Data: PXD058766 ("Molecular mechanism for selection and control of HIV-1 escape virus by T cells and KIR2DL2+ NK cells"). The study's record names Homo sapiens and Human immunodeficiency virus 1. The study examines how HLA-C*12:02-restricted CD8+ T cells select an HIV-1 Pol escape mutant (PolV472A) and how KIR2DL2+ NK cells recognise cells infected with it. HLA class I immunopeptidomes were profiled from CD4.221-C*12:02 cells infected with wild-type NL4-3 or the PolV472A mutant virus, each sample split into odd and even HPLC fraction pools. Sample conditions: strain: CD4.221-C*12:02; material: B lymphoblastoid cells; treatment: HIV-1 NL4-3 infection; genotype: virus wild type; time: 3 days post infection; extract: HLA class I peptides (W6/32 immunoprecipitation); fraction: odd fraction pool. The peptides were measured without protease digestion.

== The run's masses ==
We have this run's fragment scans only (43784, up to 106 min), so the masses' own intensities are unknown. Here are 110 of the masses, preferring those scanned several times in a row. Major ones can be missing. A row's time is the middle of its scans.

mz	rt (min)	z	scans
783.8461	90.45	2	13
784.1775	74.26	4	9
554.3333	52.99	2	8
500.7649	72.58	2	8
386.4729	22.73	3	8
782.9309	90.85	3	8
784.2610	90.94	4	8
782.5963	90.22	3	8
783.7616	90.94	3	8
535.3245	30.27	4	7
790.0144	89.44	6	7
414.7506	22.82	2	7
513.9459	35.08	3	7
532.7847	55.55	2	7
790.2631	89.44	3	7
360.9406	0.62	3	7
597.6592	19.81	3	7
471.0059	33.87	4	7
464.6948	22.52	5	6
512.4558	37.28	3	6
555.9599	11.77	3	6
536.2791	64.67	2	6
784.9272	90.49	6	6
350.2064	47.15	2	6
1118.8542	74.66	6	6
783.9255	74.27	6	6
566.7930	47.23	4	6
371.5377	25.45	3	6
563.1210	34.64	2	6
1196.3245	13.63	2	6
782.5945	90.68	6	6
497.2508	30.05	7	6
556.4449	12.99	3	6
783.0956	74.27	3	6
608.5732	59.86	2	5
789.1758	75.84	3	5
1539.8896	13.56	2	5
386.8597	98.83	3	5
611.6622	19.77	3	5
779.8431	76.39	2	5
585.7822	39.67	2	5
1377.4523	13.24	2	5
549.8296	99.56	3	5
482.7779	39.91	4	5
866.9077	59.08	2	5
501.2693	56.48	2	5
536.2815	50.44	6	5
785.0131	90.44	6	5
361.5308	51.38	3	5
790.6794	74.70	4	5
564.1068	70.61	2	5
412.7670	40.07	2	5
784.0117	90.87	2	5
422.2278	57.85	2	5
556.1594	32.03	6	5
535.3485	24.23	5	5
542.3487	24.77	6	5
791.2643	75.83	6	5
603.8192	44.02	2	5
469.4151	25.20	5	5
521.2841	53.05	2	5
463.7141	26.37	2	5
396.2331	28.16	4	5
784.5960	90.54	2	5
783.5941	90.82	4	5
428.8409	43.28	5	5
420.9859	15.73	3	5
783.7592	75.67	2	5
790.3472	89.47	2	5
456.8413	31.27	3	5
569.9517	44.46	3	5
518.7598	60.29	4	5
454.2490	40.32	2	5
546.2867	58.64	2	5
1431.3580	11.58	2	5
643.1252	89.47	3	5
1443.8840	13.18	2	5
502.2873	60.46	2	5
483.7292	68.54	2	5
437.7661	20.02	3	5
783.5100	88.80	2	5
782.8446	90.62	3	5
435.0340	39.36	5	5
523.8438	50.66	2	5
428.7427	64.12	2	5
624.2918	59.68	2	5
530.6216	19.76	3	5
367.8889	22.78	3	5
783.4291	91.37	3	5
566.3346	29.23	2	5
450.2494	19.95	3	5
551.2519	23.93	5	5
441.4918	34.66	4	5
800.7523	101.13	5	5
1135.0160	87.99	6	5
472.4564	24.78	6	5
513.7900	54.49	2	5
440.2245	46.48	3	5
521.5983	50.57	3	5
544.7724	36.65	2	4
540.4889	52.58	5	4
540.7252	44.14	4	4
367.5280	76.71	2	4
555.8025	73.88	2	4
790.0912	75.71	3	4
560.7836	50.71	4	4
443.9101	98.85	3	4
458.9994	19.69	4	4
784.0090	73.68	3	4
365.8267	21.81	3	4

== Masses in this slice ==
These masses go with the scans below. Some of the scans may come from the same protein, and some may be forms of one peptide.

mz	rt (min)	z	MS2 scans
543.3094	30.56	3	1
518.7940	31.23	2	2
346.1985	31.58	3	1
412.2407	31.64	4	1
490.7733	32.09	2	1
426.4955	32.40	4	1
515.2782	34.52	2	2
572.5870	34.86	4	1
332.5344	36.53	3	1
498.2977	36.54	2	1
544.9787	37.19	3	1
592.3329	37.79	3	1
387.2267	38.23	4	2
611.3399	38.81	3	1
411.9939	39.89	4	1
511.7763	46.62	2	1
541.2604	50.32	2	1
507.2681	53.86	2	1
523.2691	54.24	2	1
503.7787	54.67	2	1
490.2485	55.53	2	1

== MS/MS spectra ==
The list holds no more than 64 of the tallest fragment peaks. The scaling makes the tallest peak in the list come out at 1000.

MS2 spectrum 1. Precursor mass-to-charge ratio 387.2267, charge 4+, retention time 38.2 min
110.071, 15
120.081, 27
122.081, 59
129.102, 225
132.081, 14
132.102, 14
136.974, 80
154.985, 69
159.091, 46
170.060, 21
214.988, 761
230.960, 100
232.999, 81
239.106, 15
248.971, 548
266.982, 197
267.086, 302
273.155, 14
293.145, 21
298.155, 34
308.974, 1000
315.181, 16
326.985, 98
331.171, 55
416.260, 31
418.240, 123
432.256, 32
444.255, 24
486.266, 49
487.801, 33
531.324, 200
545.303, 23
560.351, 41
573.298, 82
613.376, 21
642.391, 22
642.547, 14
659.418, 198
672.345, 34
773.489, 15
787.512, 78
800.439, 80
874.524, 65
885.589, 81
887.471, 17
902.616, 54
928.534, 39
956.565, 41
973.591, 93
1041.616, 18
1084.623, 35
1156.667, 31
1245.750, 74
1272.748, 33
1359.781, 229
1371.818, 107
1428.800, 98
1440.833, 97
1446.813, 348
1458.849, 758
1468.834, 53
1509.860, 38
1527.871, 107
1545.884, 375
Top candidate: SSRLEWKKLGRSV
Confidence: 0.99
Lower-ranked matches: n/a
Labelled peaks: immonium W = 159.091, b3 = 331.171, a4 = 416.260, y4 = 418.240, b4 = 444.255, int(SRLE) = 486.266, y5 = 531.324, a5 = 545.303, b5 = 573.298, y6-NH3 = 642.391, y6 = 659.418, y7 = 787.512, b7 = 887.471, y8-NH3 = 956.565, y8 = 973.591, y9-H2O = 1084.623, y11 = 1371.818, b12 = 1428.800, y12-H2O = 1440.833, y12 = 1458.849, prec = 1545.884

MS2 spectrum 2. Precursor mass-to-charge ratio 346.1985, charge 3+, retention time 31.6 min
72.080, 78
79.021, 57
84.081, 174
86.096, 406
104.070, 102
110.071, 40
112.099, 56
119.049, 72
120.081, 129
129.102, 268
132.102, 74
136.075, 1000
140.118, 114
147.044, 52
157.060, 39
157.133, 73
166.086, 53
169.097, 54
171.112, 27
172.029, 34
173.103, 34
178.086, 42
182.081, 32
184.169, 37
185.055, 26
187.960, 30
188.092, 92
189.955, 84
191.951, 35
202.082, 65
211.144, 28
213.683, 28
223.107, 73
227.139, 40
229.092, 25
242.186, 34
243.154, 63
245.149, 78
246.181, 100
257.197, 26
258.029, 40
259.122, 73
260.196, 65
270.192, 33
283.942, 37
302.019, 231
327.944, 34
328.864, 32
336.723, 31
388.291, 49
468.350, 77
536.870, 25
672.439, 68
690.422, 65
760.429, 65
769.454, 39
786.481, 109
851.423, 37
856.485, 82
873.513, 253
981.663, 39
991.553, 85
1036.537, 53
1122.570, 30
Top candidate: YSNGNIKKL
Confidence: 0.99
Lower-ranked matches: n/a
Labelled peaks: immonium K-NH3 = 84.081, immonium L/I = 86.096, y1 = 132.102, immonium Y = 136.075, int(SN) = 202.082, a2 = 223.107, y2-H2O = 242.186, int(KK) = 257.197, y2 = 260.196, y6(2+) = 336.723, y3 = 388.291, y6 = 672.439, y7-NH3 = 769.454, y7 = 786.481, y8-NH3 = 856.485, y8 = 873.513

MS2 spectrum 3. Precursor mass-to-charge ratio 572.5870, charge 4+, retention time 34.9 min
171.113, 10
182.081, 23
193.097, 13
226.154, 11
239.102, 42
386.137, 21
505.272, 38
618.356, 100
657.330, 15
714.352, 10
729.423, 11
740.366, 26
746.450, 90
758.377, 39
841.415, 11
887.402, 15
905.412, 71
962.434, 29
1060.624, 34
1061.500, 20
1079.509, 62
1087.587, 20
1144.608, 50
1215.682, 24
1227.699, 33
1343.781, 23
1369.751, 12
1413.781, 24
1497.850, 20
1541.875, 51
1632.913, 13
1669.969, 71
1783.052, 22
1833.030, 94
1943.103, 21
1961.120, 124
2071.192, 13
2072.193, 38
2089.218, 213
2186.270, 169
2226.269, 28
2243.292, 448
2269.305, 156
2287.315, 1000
Top candidate: TPKKTVSSRLEWKKLGRSVS
Confidence: 0.99
Lower-ranked matches: n/a
Labelled peaks: a2 = 171.113, y5 = 505.272, y6 = 618.356, y19(3+) = 729.423, y7 = 746.450, y9 = 1060.624, b11 = 1227.699, b12 = 1413.781, b13 = 1541.875, y14 = 1632.913, b14 = 1669.969, b15 = 1783.052, y16 = 1833.030, y17-H2O = 1943.103, y17 = 1961.120, y18-H2O = 2071.192, y18-NH3 = 2072.193, y18 = 2089.218, y19 = 2186.270, prec = 2287.315

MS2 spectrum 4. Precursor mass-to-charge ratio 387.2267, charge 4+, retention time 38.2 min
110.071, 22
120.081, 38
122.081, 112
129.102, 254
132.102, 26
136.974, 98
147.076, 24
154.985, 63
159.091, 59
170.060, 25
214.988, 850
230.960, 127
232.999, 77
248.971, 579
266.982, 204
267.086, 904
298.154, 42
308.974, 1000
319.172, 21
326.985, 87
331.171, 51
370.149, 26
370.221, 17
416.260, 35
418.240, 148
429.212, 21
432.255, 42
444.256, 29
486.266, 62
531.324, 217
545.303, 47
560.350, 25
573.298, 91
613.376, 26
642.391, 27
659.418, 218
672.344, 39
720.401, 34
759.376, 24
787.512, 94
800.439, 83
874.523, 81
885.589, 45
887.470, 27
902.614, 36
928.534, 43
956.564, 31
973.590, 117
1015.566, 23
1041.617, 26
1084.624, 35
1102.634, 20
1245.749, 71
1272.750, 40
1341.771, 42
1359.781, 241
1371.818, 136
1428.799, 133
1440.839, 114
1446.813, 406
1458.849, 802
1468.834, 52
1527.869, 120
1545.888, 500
The same precursor as scan 1 and at about the same time. Recurring here: scan 1's b12, y4, y5, y6, y7, y8, y11 and y12.
Top candidate: SSRLEWKKLGRSV
Confidence: 0.99
Lower-ranked matches: n/a
Labelled peaks: a2 = 147.076, immonium W = 159.091, b3 = 331.171, a4 = 416.260, y4 = 418.240, int(LEW) = 429.212, b4 = 444.256, int(SRLE) = 486.266, y5 = 531.324, a5 = 545.303, b5 = 573.298, y6-NH3 = 642.391, y6 = 659.418, b6 = 759.376, y7 = 787.512, b7 = 887.470, y8-NH3 = 956.564, y8 = 973.590, b8 = 1015.566, y9-H2O = 1084.624, y9 = 1102.634, b11 = 1341.771, y11 = 1371.818, b12 = 1428.799, y12-H2O = 1440.839, y12 = 1458.849, prec = 1545.888

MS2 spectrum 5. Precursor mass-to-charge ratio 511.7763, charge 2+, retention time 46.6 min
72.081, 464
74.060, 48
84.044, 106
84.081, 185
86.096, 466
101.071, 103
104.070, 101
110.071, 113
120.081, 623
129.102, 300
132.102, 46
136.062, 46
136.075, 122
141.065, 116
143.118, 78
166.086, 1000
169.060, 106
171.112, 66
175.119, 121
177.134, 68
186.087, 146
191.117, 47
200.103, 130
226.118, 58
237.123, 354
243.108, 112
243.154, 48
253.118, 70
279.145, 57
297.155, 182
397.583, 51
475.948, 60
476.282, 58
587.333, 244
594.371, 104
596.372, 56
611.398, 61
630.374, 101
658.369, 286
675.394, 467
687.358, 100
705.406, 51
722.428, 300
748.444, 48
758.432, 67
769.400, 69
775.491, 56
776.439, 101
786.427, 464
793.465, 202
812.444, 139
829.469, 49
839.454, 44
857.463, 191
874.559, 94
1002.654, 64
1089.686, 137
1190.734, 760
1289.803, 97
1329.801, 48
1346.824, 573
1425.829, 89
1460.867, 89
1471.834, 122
Top candidate: VARLM(+15.99)AQAF
Confidence: 0.99
Lower-ranked matches: n/a
Labelled peaks: immonium V = 72.081, immonium Q-NH3 = 84.044, immonium L/I = 86.096, immonium Q = 101.071, immonium F = 120.081, a2 = 143.118, y1 = 166.086, b2 = 171.112, y2 = 237.123, b5 = 587.333, b6-CH4SO = 594.371, a6 = 630.374, b6 = 658.369, b7-CH4SO = 722.428, a7 = 758.432, b7-NH3 = 769.400, b7 = 786.427, b8-CH4SO = 793.465, a8 = 829.469, b8-H2O = 839.454, b8 = 857.463

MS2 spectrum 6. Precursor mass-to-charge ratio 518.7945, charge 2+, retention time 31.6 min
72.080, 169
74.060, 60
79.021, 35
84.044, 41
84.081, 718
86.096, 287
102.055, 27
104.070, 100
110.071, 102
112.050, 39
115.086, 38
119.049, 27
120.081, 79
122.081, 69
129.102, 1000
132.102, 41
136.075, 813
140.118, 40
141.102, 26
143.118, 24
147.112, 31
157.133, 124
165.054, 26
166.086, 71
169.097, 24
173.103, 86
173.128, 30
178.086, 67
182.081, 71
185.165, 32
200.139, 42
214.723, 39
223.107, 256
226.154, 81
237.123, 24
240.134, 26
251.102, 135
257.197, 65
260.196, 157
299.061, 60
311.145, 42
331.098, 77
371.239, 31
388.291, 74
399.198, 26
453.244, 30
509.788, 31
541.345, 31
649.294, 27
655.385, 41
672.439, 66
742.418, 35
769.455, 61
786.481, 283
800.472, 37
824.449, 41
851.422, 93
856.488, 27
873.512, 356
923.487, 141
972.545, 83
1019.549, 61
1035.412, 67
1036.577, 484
The same neutral mass as scan 2, in a different charge state and at about the same time. Recurring here: scan 2's y1, y2, y3, y6, y7 and y8.
Top candidate: YSNGNIKKL
Confidence: 0.99
Lower-ranked matches: n/a
Labelled peaks: immonium K-NH3 = 84.081, immonium L/I = 86.096, y1 = 132.102, immonium Y = 136.075, a2 = 223.107, b2 = 251.102, y2 = 260.196, y3 = 388.291, int(NGNI) = 399.198, b8(2+) = 453.244, prec-H2O(2+) = 509.788, b6 = 649.294, y6 = 672.439, y7-NH3 = 769.455, y7 = 786.481, y8-NH3 = 856.488, y8 = 873.512, prec = 1036.577

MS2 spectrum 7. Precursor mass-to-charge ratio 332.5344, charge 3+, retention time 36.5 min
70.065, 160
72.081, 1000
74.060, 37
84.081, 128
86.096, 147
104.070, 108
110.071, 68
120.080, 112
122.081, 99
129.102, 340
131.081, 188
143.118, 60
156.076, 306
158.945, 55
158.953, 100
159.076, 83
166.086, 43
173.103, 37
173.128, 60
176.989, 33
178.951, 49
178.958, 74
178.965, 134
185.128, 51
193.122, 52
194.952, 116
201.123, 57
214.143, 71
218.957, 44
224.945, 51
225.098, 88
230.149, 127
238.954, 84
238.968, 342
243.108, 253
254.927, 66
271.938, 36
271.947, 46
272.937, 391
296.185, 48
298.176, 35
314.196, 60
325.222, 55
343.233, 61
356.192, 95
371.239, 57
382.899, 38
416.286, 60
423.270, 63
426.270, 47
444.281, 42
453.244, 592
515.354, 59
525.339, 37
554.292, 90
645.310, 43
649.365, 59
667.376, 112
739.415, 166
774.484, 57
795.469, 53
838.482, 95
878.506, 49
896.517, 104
Top candidate: VTKLTPLSH
Confidence: 0.99
Lower-ranked matches: n/a
Labelled peaks: immonium P = 70.065, immonium V = 72.081, immonium T = 74.060, immonium K-NH3 = 84.081, immonium L/I = 86.096, immonium H = 110.071, y1 = 156.076, a2 = 173.128, b2 = 201.123, y2-H2O = 225.098, int(TK) = 230.149, y2 = 243.108, int(PLS) = 298.176, int(TKL-H2O) = 325.222, int(TKL) = 343.233, y3 = 356.192, int(TKLT) = 444.281, y4 = 453.244, b5-H2O = 525.339, y5 = 554.292, y6-H2O = 649.365, y6 = 667.376, y7 = 795.469, y8-H2O = 878.506, y8 = 896.517

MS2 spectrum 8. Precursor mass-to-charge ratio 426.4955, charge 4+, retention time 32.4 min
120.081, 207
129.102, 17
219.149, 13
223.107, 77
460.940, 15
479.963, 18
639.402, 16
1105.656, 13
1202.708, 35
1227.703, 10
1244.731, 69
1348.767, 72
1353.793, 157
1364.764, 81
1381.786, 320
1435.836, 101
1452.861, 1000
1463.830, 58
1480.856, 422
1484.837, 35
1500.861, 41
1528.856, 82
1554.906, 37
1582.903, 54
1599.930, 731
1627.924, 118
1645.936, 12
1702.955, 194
Top candidate: RQVVRSSKFRHVFG
Confidence: 0.90
Lower-ranked matches: n/a
Labelled peaks: immonium F = 120.081, y2 = 223.107, b5 = 639.402, b10-NH3 = 1227.703, b10 = 1244.731, a11 = 1353.793, b11-NH3 = 1364.764, b11 = 1381.786, a12 = 1452.861, b12-NH3 = 1463.830, b12 = 1480.856, y13-H2O = 1528.856, a13 = 1599.930, b13 = 1627.924, prec = 1702.955

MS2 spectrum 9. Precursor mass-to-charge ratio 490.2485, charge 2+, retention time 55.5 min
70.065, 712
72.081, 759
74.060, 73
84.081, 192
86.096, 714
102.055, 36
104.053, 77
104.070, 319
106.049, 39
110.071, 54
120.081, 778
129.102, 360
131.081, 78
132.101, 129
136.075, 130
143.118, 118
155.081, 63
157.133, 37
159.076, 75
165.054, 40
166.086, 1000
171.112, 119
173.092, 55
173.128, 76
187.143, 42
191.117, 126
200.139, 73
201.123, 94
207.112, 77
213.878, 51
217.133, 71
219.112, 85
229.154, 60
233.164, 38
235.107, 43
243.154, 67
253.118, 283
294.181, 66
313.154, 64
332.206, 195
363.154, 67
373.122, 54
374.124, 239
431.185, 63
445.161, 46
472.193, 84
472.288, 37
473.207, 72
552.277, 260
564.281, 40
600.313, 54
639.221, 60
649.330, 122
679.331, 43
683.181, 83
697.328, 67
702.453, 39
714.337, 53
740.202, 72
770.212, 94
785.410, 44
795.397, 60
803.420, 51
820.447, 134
Top candidate: EAKSPGPFF
Confidence: 0.90
Lower-ranked matches: n/a
Labelled peaks: immonium P = 70.065, immonium K-NH3 = 84.081, a1 = 102.055, immonium F = 120.081, y1 = 166.086, a2 = 173.092, y2 = 313.154, b6-H2O = 552.277, y5 = 564.281, b7-H2O = 649.330

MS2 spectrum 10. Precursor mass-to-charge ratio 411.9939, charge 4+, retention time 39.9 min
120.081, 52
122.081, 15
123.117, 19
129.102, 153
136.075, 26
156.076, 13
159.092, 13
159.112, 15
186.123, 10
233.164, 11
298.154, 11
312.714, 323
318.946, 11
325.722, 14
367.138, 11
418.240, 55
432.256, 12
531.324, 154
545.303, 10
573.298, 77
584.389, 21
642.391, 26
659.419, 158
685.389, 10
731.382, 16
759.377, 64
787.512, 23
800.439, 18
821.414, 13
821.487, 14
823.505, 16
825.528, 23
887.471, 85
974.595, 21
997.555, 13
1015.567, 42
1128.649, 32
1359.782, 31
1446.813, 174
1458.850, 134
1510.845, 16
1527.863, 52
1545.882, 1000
Relative to scan 1, this peptide measures about 99.07 Da heavier. Recurring here: that scan's y4, y5, y6, y7 and y12. Moved by the same mass: scan 1's b12 to 1527.863 (b13 here).
Top candidate: VSSRLEWKKLGRSV
Confidence: 0.98
Lower-ranked matches: n/a
Labelled peaks: immonium W = 159.092, a2 = 159.112, y4 = 418.240, y5 = 531.324, y6-NH3 = 642.391, y6 = 659.419, y7 = 787.512, y12 = 1458.850, b13-NH3 = 1510.845, b13 = 1527.863, y13 = 1545.882

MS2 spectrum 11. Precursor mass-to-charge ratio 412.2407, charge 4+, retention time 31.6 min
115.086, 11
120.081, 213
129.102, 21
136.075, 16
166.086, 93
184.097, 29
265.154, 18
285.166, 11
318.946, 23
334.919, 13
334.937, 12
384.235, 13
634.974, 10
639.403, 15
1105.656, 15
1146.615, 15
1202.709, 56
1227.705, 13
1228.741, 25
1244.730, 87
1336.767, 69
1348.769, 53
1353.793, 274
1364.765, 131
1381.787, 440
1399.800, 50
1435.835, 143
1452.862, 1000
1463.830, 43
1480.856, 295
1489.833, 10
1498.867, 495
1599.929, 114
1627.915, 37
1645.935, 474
Against scan 8, the neutral mass is about 57.02 Da lighter. Shared peaks include scan 8's b5, b10, b11 and b12. Moved by the same mass: that scan's y2 to 166.086 (y1 here).
Top candidate: RQVVRSSKFRHVF
Confidence: 0.99
Lower-ranked matches: n/a
Labelled peaks: immonium F = 120.081, y1 = 166.086, y2 = 265.154, b2 = 285.166, b3 = 384.235, b5 = 639.403, y9-NH3 = 1146.615, b10-NH3 = 1227.705, b10 = 1244.730, a11 = 1353.793, b11-NH3 = 1364.765, b11 = 1381.787, a12 = 1452.862, b12-NH3 = 1463.830, b12 = 1480.856, y12 = 1489.833, prec = 1645.935

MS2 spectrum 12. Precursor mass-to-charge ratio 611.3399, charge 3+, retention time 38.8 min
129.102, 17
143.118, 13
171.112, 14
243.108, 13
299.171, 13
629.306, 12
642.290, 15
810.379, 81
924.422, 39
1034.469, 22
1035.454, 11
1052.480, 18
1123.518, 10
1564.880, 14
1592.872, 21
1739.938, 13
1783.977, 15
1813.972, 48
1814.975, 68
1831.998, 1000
Top candidate: (+42.01)-SRQVVRSSKFRHVFG
Confidence: 0.60
Lower-ranked matches: n/a
Labelled peaks: b13-NH3 = 1592.872, b14-NH3 = 1739.938, prec = 1831.998
Apparently also in the isolation window: VAQNPANMSKY/2 at m/z 611.80, with b2 = 171.112, b3 = 299.171, y5 = 642.290, y7 = 810.379, y8 = 924.422, y9 = 1052.480, y10 = 1123.518

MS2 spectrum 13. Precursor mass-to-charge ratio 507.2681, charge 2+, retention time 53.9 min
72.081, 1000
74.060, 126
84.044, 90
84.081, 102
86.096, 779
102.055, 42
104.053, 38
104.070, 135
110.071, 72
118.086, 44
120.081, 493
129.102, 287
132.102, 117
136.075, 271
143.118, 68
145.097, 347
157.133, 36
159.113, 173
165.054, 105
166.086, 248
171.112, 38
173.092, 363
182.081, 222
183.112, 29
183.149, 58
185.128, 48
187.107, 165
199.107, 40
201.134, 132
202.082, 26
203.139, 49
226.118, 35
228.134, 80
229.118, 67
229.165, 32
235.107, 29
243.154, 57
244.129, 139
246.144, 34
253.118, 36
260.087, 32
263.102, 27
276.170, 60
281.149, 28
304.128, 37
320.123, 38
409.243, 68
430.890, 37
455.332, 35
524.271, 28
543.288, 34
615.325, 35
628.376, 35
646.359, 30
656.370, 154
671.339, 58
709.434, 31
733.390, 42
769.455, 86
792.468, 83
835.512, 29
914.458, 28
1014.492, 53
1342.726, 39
Top candidate: VSGDFVKVY
Confidence: 0.99
Lower-ranked matches: n/a
Labelled peaks: immonium V = 72.081, immonium K-NH3 = 84.081, immonium F = 120.081, immonium Y = 136.075, a2 = 159.113, y1 = 182.081, b2 = 187.107, b3-H2O = 226.118, b3 = 244.129, y4-NH3(2+) = 246.144, int(SGD) = 260.087, y2 = 281.149, int(GDF) = 320.123, y3 = 409.243, b7 = 733.390, y8 = 914.458

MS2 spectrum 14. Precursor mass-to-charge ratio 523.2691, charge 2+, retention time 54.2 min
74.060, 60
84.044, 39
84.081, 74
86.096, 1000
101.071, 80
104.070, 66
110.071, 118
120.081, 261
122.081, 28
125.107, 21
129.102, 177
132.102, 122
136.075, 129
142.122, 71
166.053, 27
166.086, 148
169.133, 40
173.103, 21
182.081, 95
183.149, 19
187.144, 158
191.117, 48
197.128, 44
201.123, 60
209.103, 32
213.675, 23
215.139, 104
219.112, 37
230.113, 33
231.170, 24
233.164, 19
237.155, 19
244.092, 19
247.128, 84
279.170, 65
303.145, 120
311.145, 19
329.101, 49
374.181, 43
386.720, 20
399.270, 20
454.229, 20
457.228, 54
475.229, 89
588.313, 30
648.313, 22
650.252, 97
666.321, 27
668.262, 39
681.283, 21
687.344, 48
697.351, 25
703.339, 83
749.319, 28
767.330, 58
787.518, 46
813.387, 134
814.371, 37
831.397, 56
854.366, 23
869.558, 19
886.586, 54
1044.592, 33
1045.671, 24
Top candidate: LTQDITAHF
Confidence: 0.99
Lower-ranked matches: n/a
Labelled peaks: immonium T = 74.060, immonium Q-NH3 = 84.044, immonium L/I = 86.096, immonium Q = 101.071, immonium H = 110.071, immonium F = 120.081, y1 = 166.086, a2 = 187.144, b2-H2O = 197.128, int(AH) = 209.103, b2 = 215.139, int(TQ) = 230.113, int(QD) = 244.092, y2 = 303.145, y3 = 374.181, y4 = 475.229, y5 = 588.313, y6 = 703.339, y7-H2O = 813.387, y7-NH3 = 814.371, y7 = 831.397

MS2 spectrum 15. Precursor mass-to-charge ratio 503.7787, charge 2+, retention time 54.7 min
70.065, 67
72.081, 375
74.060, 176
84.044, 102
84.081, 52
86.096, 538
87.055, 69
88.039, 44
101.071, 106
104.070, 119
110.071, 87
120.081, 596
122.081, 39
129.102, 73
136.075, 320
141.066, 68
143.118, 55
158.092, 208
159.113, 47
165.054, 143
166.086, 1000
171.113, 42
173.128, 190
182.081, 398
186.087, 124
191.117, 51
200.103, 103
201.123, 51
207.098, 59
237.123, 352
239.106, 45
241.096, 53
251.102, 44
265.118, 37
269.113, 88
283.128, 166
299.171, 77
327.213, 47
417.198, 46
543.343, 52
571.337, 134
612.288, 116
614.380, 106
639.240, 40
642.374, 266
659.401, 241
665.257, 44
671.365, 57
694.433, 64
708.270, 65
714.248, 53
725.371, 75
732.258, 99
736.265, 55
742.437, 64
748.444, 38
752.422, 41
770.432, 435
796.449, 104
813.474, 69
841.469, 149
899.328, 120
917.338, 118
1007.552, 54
Compared with scan 5, this peptide measures about 16.00 Da lighter. Shared peaks include that scan's b2, y1 and y2. Shifted by that mass: scan 5's b5 to 571.337, b6 to 642.374, b7 to 770.432, b8 to 841.469.
Top candidate: VARLMAQAF
Confidence: 0.99
Lower-ranked matches: n/a
Labelled peaks: immonium V = 72.081, immonium Q-NH3 = 84.044, immonium L/I = 86.096, immonium Q = 101.071, immonium F = 120.081, a2 = 143.118, y1 = 166.086, b2 = 171.113, int(AQ) = 200.103, y2 = 237.123, b3 = 327.213, a5 = 543.343, b5 = 571.337, a6 = 614.380, b6 = 642.374, a7 = 742.437, b7-H2O = 752.422, b7 = 770.432, a8 = 813.474, b8 = 841.469

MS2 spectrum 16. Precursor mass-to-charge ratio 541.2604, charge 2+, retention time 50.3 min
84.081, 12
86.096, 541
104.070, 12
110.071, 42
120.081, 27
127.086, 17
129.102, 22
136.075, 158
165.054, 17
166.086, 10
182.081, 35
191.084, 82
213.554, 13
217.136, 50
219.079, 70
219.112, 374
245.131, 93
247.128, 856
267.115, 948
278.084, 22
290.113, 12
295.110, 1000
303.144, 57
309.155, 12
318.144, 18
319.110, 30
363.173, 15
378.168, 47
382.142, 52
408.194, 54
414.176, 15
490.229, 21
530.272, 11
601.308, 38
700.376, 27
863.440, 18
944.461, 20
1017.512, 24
Top candidate: M(+15.99)AYVAVQHF
Confidence: 0.90
Lower-ranked matches: n/a
Labelled peaks: immonium H = 110.071, immonium F = 120.081, immonium Y = 136.075, y1 = 166.086, a2 = 191.084, b2 = 219.079, y2 = 303.144, b3-CH4SO = 318.144, b3 = 382.142, y3-NH3 = 414.176, y4 = 530.272, y5 = 601.308, y6 = 700.376, y7 = 863.440

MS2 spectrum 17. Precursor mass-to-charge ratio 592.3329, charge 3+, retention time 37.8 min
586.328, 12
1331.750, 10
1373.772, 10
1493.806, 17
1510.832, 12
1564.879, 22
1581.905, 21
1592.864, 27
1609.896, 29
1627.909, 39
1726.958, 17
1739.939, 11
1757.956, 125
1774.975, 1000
Against scan 11, the neutral mass is about 129.04 Da heavier. Moved by the same mass: scan 11's b10 to 1373.772 (b11 here), b11 to 1510.832 (b12 here), b12 to 1609.896 (b13 here).
Top candidate: (+42.01)-SRQVVRSSKFRHVF
Confidence: 0.60
Lower-ranked matches: n/a
Labelled peaks: prec-H2O(3+) = 586.328, b11 = 1373.772, b12-NH3 = 1493.806, b12 = 1510.832, a13 = 1581.905, b13-NH3 = 1592.864, b13 = 1609.896, y13-H2O = 1627.909, prec = 1774.975

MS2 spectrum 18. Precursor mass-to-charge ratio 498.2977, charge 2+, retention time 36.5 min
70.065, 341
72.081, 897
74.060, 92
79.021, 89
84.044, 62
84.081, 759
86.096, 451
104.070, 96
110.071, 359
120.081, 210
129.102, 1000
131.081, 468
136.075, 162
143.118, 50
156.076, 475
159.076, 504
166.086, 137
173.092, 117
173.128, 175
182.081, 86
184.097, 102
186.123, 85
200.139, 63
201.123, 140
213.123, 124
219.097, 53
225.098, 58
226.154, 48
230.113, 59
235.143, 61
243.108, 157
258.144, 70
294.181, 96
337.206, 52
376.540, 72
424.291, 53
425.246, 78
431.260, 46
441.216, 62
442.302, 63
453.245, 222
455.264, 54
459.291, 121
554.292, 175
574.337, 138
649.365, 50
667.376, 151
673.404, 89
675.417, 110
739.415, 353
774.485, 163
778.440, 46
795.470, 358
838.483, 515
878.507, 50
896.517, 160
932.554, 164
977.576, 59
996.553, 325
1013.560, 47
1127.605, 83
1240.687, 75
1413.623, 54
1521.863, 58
Same neutral mass as scan 7, in a different charge state and at about the same time. Shared peaks include that scan's b2, y1, y2, y4, y5, y6, y7 and y8.
Top candidate: VTKLTPLSH
Confidence: 0.99
Lower-ranked matches: n/a
Labelled peaks: immonium P = 70.065, immonium V = 72.081, immonium T = 74.060, immonium K-NH3 = 84.081, immonium L/I = 86.096, immonium H = 110.071, y1 = 156.076, a2 = 173.128, b2 = 201.123, y2-H2O = 225.098, y2 = 243.108, b4-H2O = 424.291, b4 = 442.302, y4 = 453.245, y5 = 554.292, y6-H2O = 649.365, y6 = 667.376, y7-NH3 = 778.440, y7 = 795.470, y8-H2O = 878.507, y8 = 896.517
Apparently also in the isolation window: SAVGKIM(+15.99)KF/2 at m/z 498.78, with b2 = 159.076, y1 = 166.086, b3 = 258.144, y2 = 294.181, y3 = 441.216, y6 = 739.415, y7 = 838.483

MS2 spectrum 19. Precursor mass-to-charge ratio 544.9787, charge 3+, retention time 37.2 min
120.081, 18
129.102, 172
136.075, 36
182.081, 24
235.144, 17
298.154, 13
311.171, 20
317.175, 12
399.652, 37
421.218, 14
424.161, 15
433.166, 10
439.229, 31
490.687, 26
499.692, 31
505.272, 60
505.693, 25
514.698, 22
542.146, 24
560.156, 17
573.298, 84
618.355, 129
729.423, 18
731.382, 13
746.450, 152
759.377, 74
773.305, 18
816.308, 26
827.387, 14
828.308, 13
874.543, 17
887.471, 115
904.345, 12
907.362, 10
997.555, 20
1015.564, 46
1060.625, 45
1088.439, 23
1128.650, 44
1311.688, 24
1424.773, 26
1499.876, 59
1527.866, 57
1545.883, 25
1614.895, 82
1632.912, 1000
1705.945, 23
Relative to scan 1, the neutral mass is about 87.04 Da heavier. The peaks in common include that scan's b5 and b7. Moved by the same mass: that scan's y4 to 505.272 (y5 here), y5 to 618.355 (y6 here), y6 to 746.450 (y7 here), y7 to 874.543 (y8 here), y8 to 1060.625 (y9 here).
Top candidate: SSRLEWKKLGRSVS
Confidence: 0.99
Lower-ranked matches: n/a
Labelled peaks: y5 = 505.272, b5 = 573.298, y6 = 618.355, y7-NH3 = 729.423, a6 = 731.382, y7 = 746.450, b6 = 759.377, y8 = 874.543, b7 = 887.471, b8-H2O = 997.555, b8 = 1015.564, y9 = 1060.625, b9 = 1128.650, a13 = 1499.876, b13 = 1527.866, y13 = 1545.883, prec = 1632.912

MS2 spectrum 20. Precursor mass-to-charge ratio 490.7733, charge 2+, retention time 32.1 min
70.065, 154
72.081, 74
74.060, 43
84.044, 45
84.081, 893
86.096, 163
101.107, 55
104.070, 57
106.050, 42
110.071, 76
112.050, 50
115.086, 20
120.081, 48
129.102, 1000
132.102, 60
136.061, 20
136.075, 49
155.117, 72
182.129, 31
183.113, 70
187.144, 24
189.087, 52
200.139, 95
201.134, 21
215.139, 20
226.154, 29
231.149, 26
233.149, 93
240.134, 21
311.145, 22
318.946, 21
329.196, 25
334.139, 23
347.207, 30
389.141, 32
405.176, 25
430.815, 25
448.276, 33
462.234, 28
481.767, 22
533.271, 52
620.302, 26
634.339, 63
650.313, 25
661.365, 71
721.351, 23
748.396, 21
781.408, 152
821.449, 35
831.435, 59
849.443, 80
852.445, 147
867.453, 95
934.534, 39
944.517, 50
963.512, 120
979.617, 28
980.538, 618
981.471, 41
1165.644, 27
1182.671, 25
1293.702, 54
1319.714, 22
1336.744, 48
Top candidate: KAFGEKSTL
Confidence: 0.99
Lower-ranked matches: n/a
Labelled peaks: immonium T = 74.060, immonium E-H2O = 84.044, immonium K-NH3 = 84.081, immonium L/I = 86.096, a1 = 101.107, immonium F = 120.081, y1 = 132.102, b2-H2O = 182.129, b2-NH3 = 183.113, b2 = 200.139, y2-H2O = 215.139, y2 = 233.149, b3-H2O = 329.196, int(FGE) = 334.139, b3 = 347.207, int(AFGE) = 405.176, y4 = 448.276, int(FGEK) = 462.234, prec-H2O(2+) = 481.767, b5 = 533.271, y6 = 634.339, b6 = 661.365, b7 = 748.396, y7 = 781.408, a8 = 821.449, b8-H2O = 831.435, b8 = 849.443, y8 = 852.445, prec = 980.538

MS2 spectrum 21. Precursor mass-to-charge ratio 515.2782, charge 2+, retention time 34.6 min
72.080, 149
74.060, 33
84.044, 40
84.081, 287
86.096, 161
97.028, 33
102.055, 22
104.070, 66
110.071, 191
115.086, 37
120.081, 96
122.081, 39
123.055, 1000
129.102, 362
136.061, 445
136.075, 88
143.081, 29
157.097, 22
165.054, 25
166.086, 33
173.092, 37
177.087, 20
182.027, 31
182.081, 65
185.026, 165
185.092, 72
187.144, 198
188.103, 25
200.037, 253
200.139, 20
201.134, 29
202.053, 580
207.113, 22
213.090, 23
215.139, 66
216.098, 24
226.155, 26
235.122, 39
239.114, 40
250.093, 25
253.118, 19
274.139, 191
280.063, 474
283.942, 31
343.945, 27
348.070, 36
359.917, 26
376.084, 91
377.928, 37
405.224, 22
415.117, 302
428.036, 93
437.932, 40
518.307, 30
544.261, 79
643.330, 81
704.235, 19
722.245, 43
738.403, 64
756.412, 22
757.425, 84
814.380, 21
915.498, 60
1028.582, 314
Top candidate: HTPAHVLPSA
Confidence: 0.60
Lower-ranked matches: n/a
Labelled peaks: immonium V = 72.080, immonium T = 74.060, immonium L/I = 86.096, immonium H = 110.071, y2 = 177.087, b2 = 239.114, y3 = 274.139, b5 = 544.261, b6 = 643.330, b7-H2O = 738.403, b7 = 756.412

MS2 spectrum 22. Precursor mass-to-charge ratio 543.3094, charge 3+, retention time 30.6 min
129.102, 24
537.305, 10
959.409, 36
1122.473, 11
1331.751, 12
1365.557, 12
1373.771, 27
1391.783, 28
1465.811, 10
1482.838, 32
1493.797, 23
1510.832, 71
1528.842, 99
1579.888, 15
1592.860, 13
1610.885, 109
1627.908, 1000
Top candidate: (+42.01)-SRQVVRSSKFRHV
Confidence: 0.60
Lower-ranked matches: n/a
Labelled peaks: prec-H2O(3+) = 537.305, b11 = 1373.771, a12 = 1482.838, b12-NH3 = 1493.797, b12 = 1510.832, prec = 1627.908

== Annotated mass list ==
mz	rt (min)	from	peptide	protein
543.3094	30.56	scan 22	(+42.01)-SRQVVRSSKFRHV (uncertain)	CORO1A, if the peptide is right
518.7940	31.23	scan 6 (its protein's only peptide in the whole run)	YSNGNIKKL	NR3C1 (rests on one peptide)
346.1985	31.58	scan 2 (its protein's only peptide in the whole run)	YSNGNIKKL	NR3C1 (rests on one peptide)
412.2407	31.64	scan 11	RQVVRSSKFRHVF	CORO1A
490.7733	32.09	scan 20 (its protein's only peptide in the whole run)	KAFGEKSTL	ZNF674 (rests on one peptide)
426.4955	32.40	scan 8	RQVVRSSKFRHVFG	CORO1A
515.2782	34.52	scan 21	HTPAHVLPSA (uncertain)	WDR75, if the peptide is right
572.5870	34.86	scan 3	TPKKTVSSRLEWKKLGRSVS	JAM2
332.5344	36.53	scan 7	VTKLTPLSH	EIF2S3 (or a close relative)
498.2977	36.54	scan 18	VTKLTPLSH	EIF2S3 (or a close relative)
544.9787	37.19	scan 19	SSRLEWKKLGRSVS	JAM2
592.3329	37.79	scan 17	(+42.01)-SRQVVRSSKFRHVF (uncertain)	CORO1A, if the peptide is right
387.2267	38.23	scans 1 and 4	SSRLEWKKLGRSV	JAM2
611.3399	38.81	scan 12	(+42.01)-SRQVVRSSKFRHVFG (uncertain)	CORO1A, if the peptide is right
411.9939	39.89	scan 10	VSSRLEWKKLGRSV	JAM2
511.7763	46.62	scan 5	VARLM(+15.99)AQAF	FANCA
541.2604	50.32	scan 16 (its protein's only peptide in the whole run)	M(+15.99)AYVAVQHF	NCLN (rests on one peptide)
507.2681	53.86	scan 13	VSGDFVKVY	WDR75
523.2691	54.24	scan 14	LTQDITAHF	FANCA
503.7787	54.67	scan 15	VARLMAQAF	FANCA
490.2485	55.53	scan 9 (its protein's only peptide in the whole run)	EAKSPGPFF	RTEL1 (rests on one peptide)

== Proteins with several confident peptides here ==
- Scans 1, 3, 4, 10 and 19: 4 peptides of Junctional adhesion molecule B (JAM2, P57087). These scans cover residues 52-71 of its 298 residues.
- Scans 5, 14 and 15: 2 peptides of Fanconi anemia group A protein (FANCA, O15360). These scans cover residues 411-419 and 1126-1134 of its 1455 residues.
- Scans 8 and 11: 2 peptides of Coronin-1A (CORO1A, P31146). These scans cover residues 3-16 of its 461 residues. Scans 12, 17 and 22 may belong here too.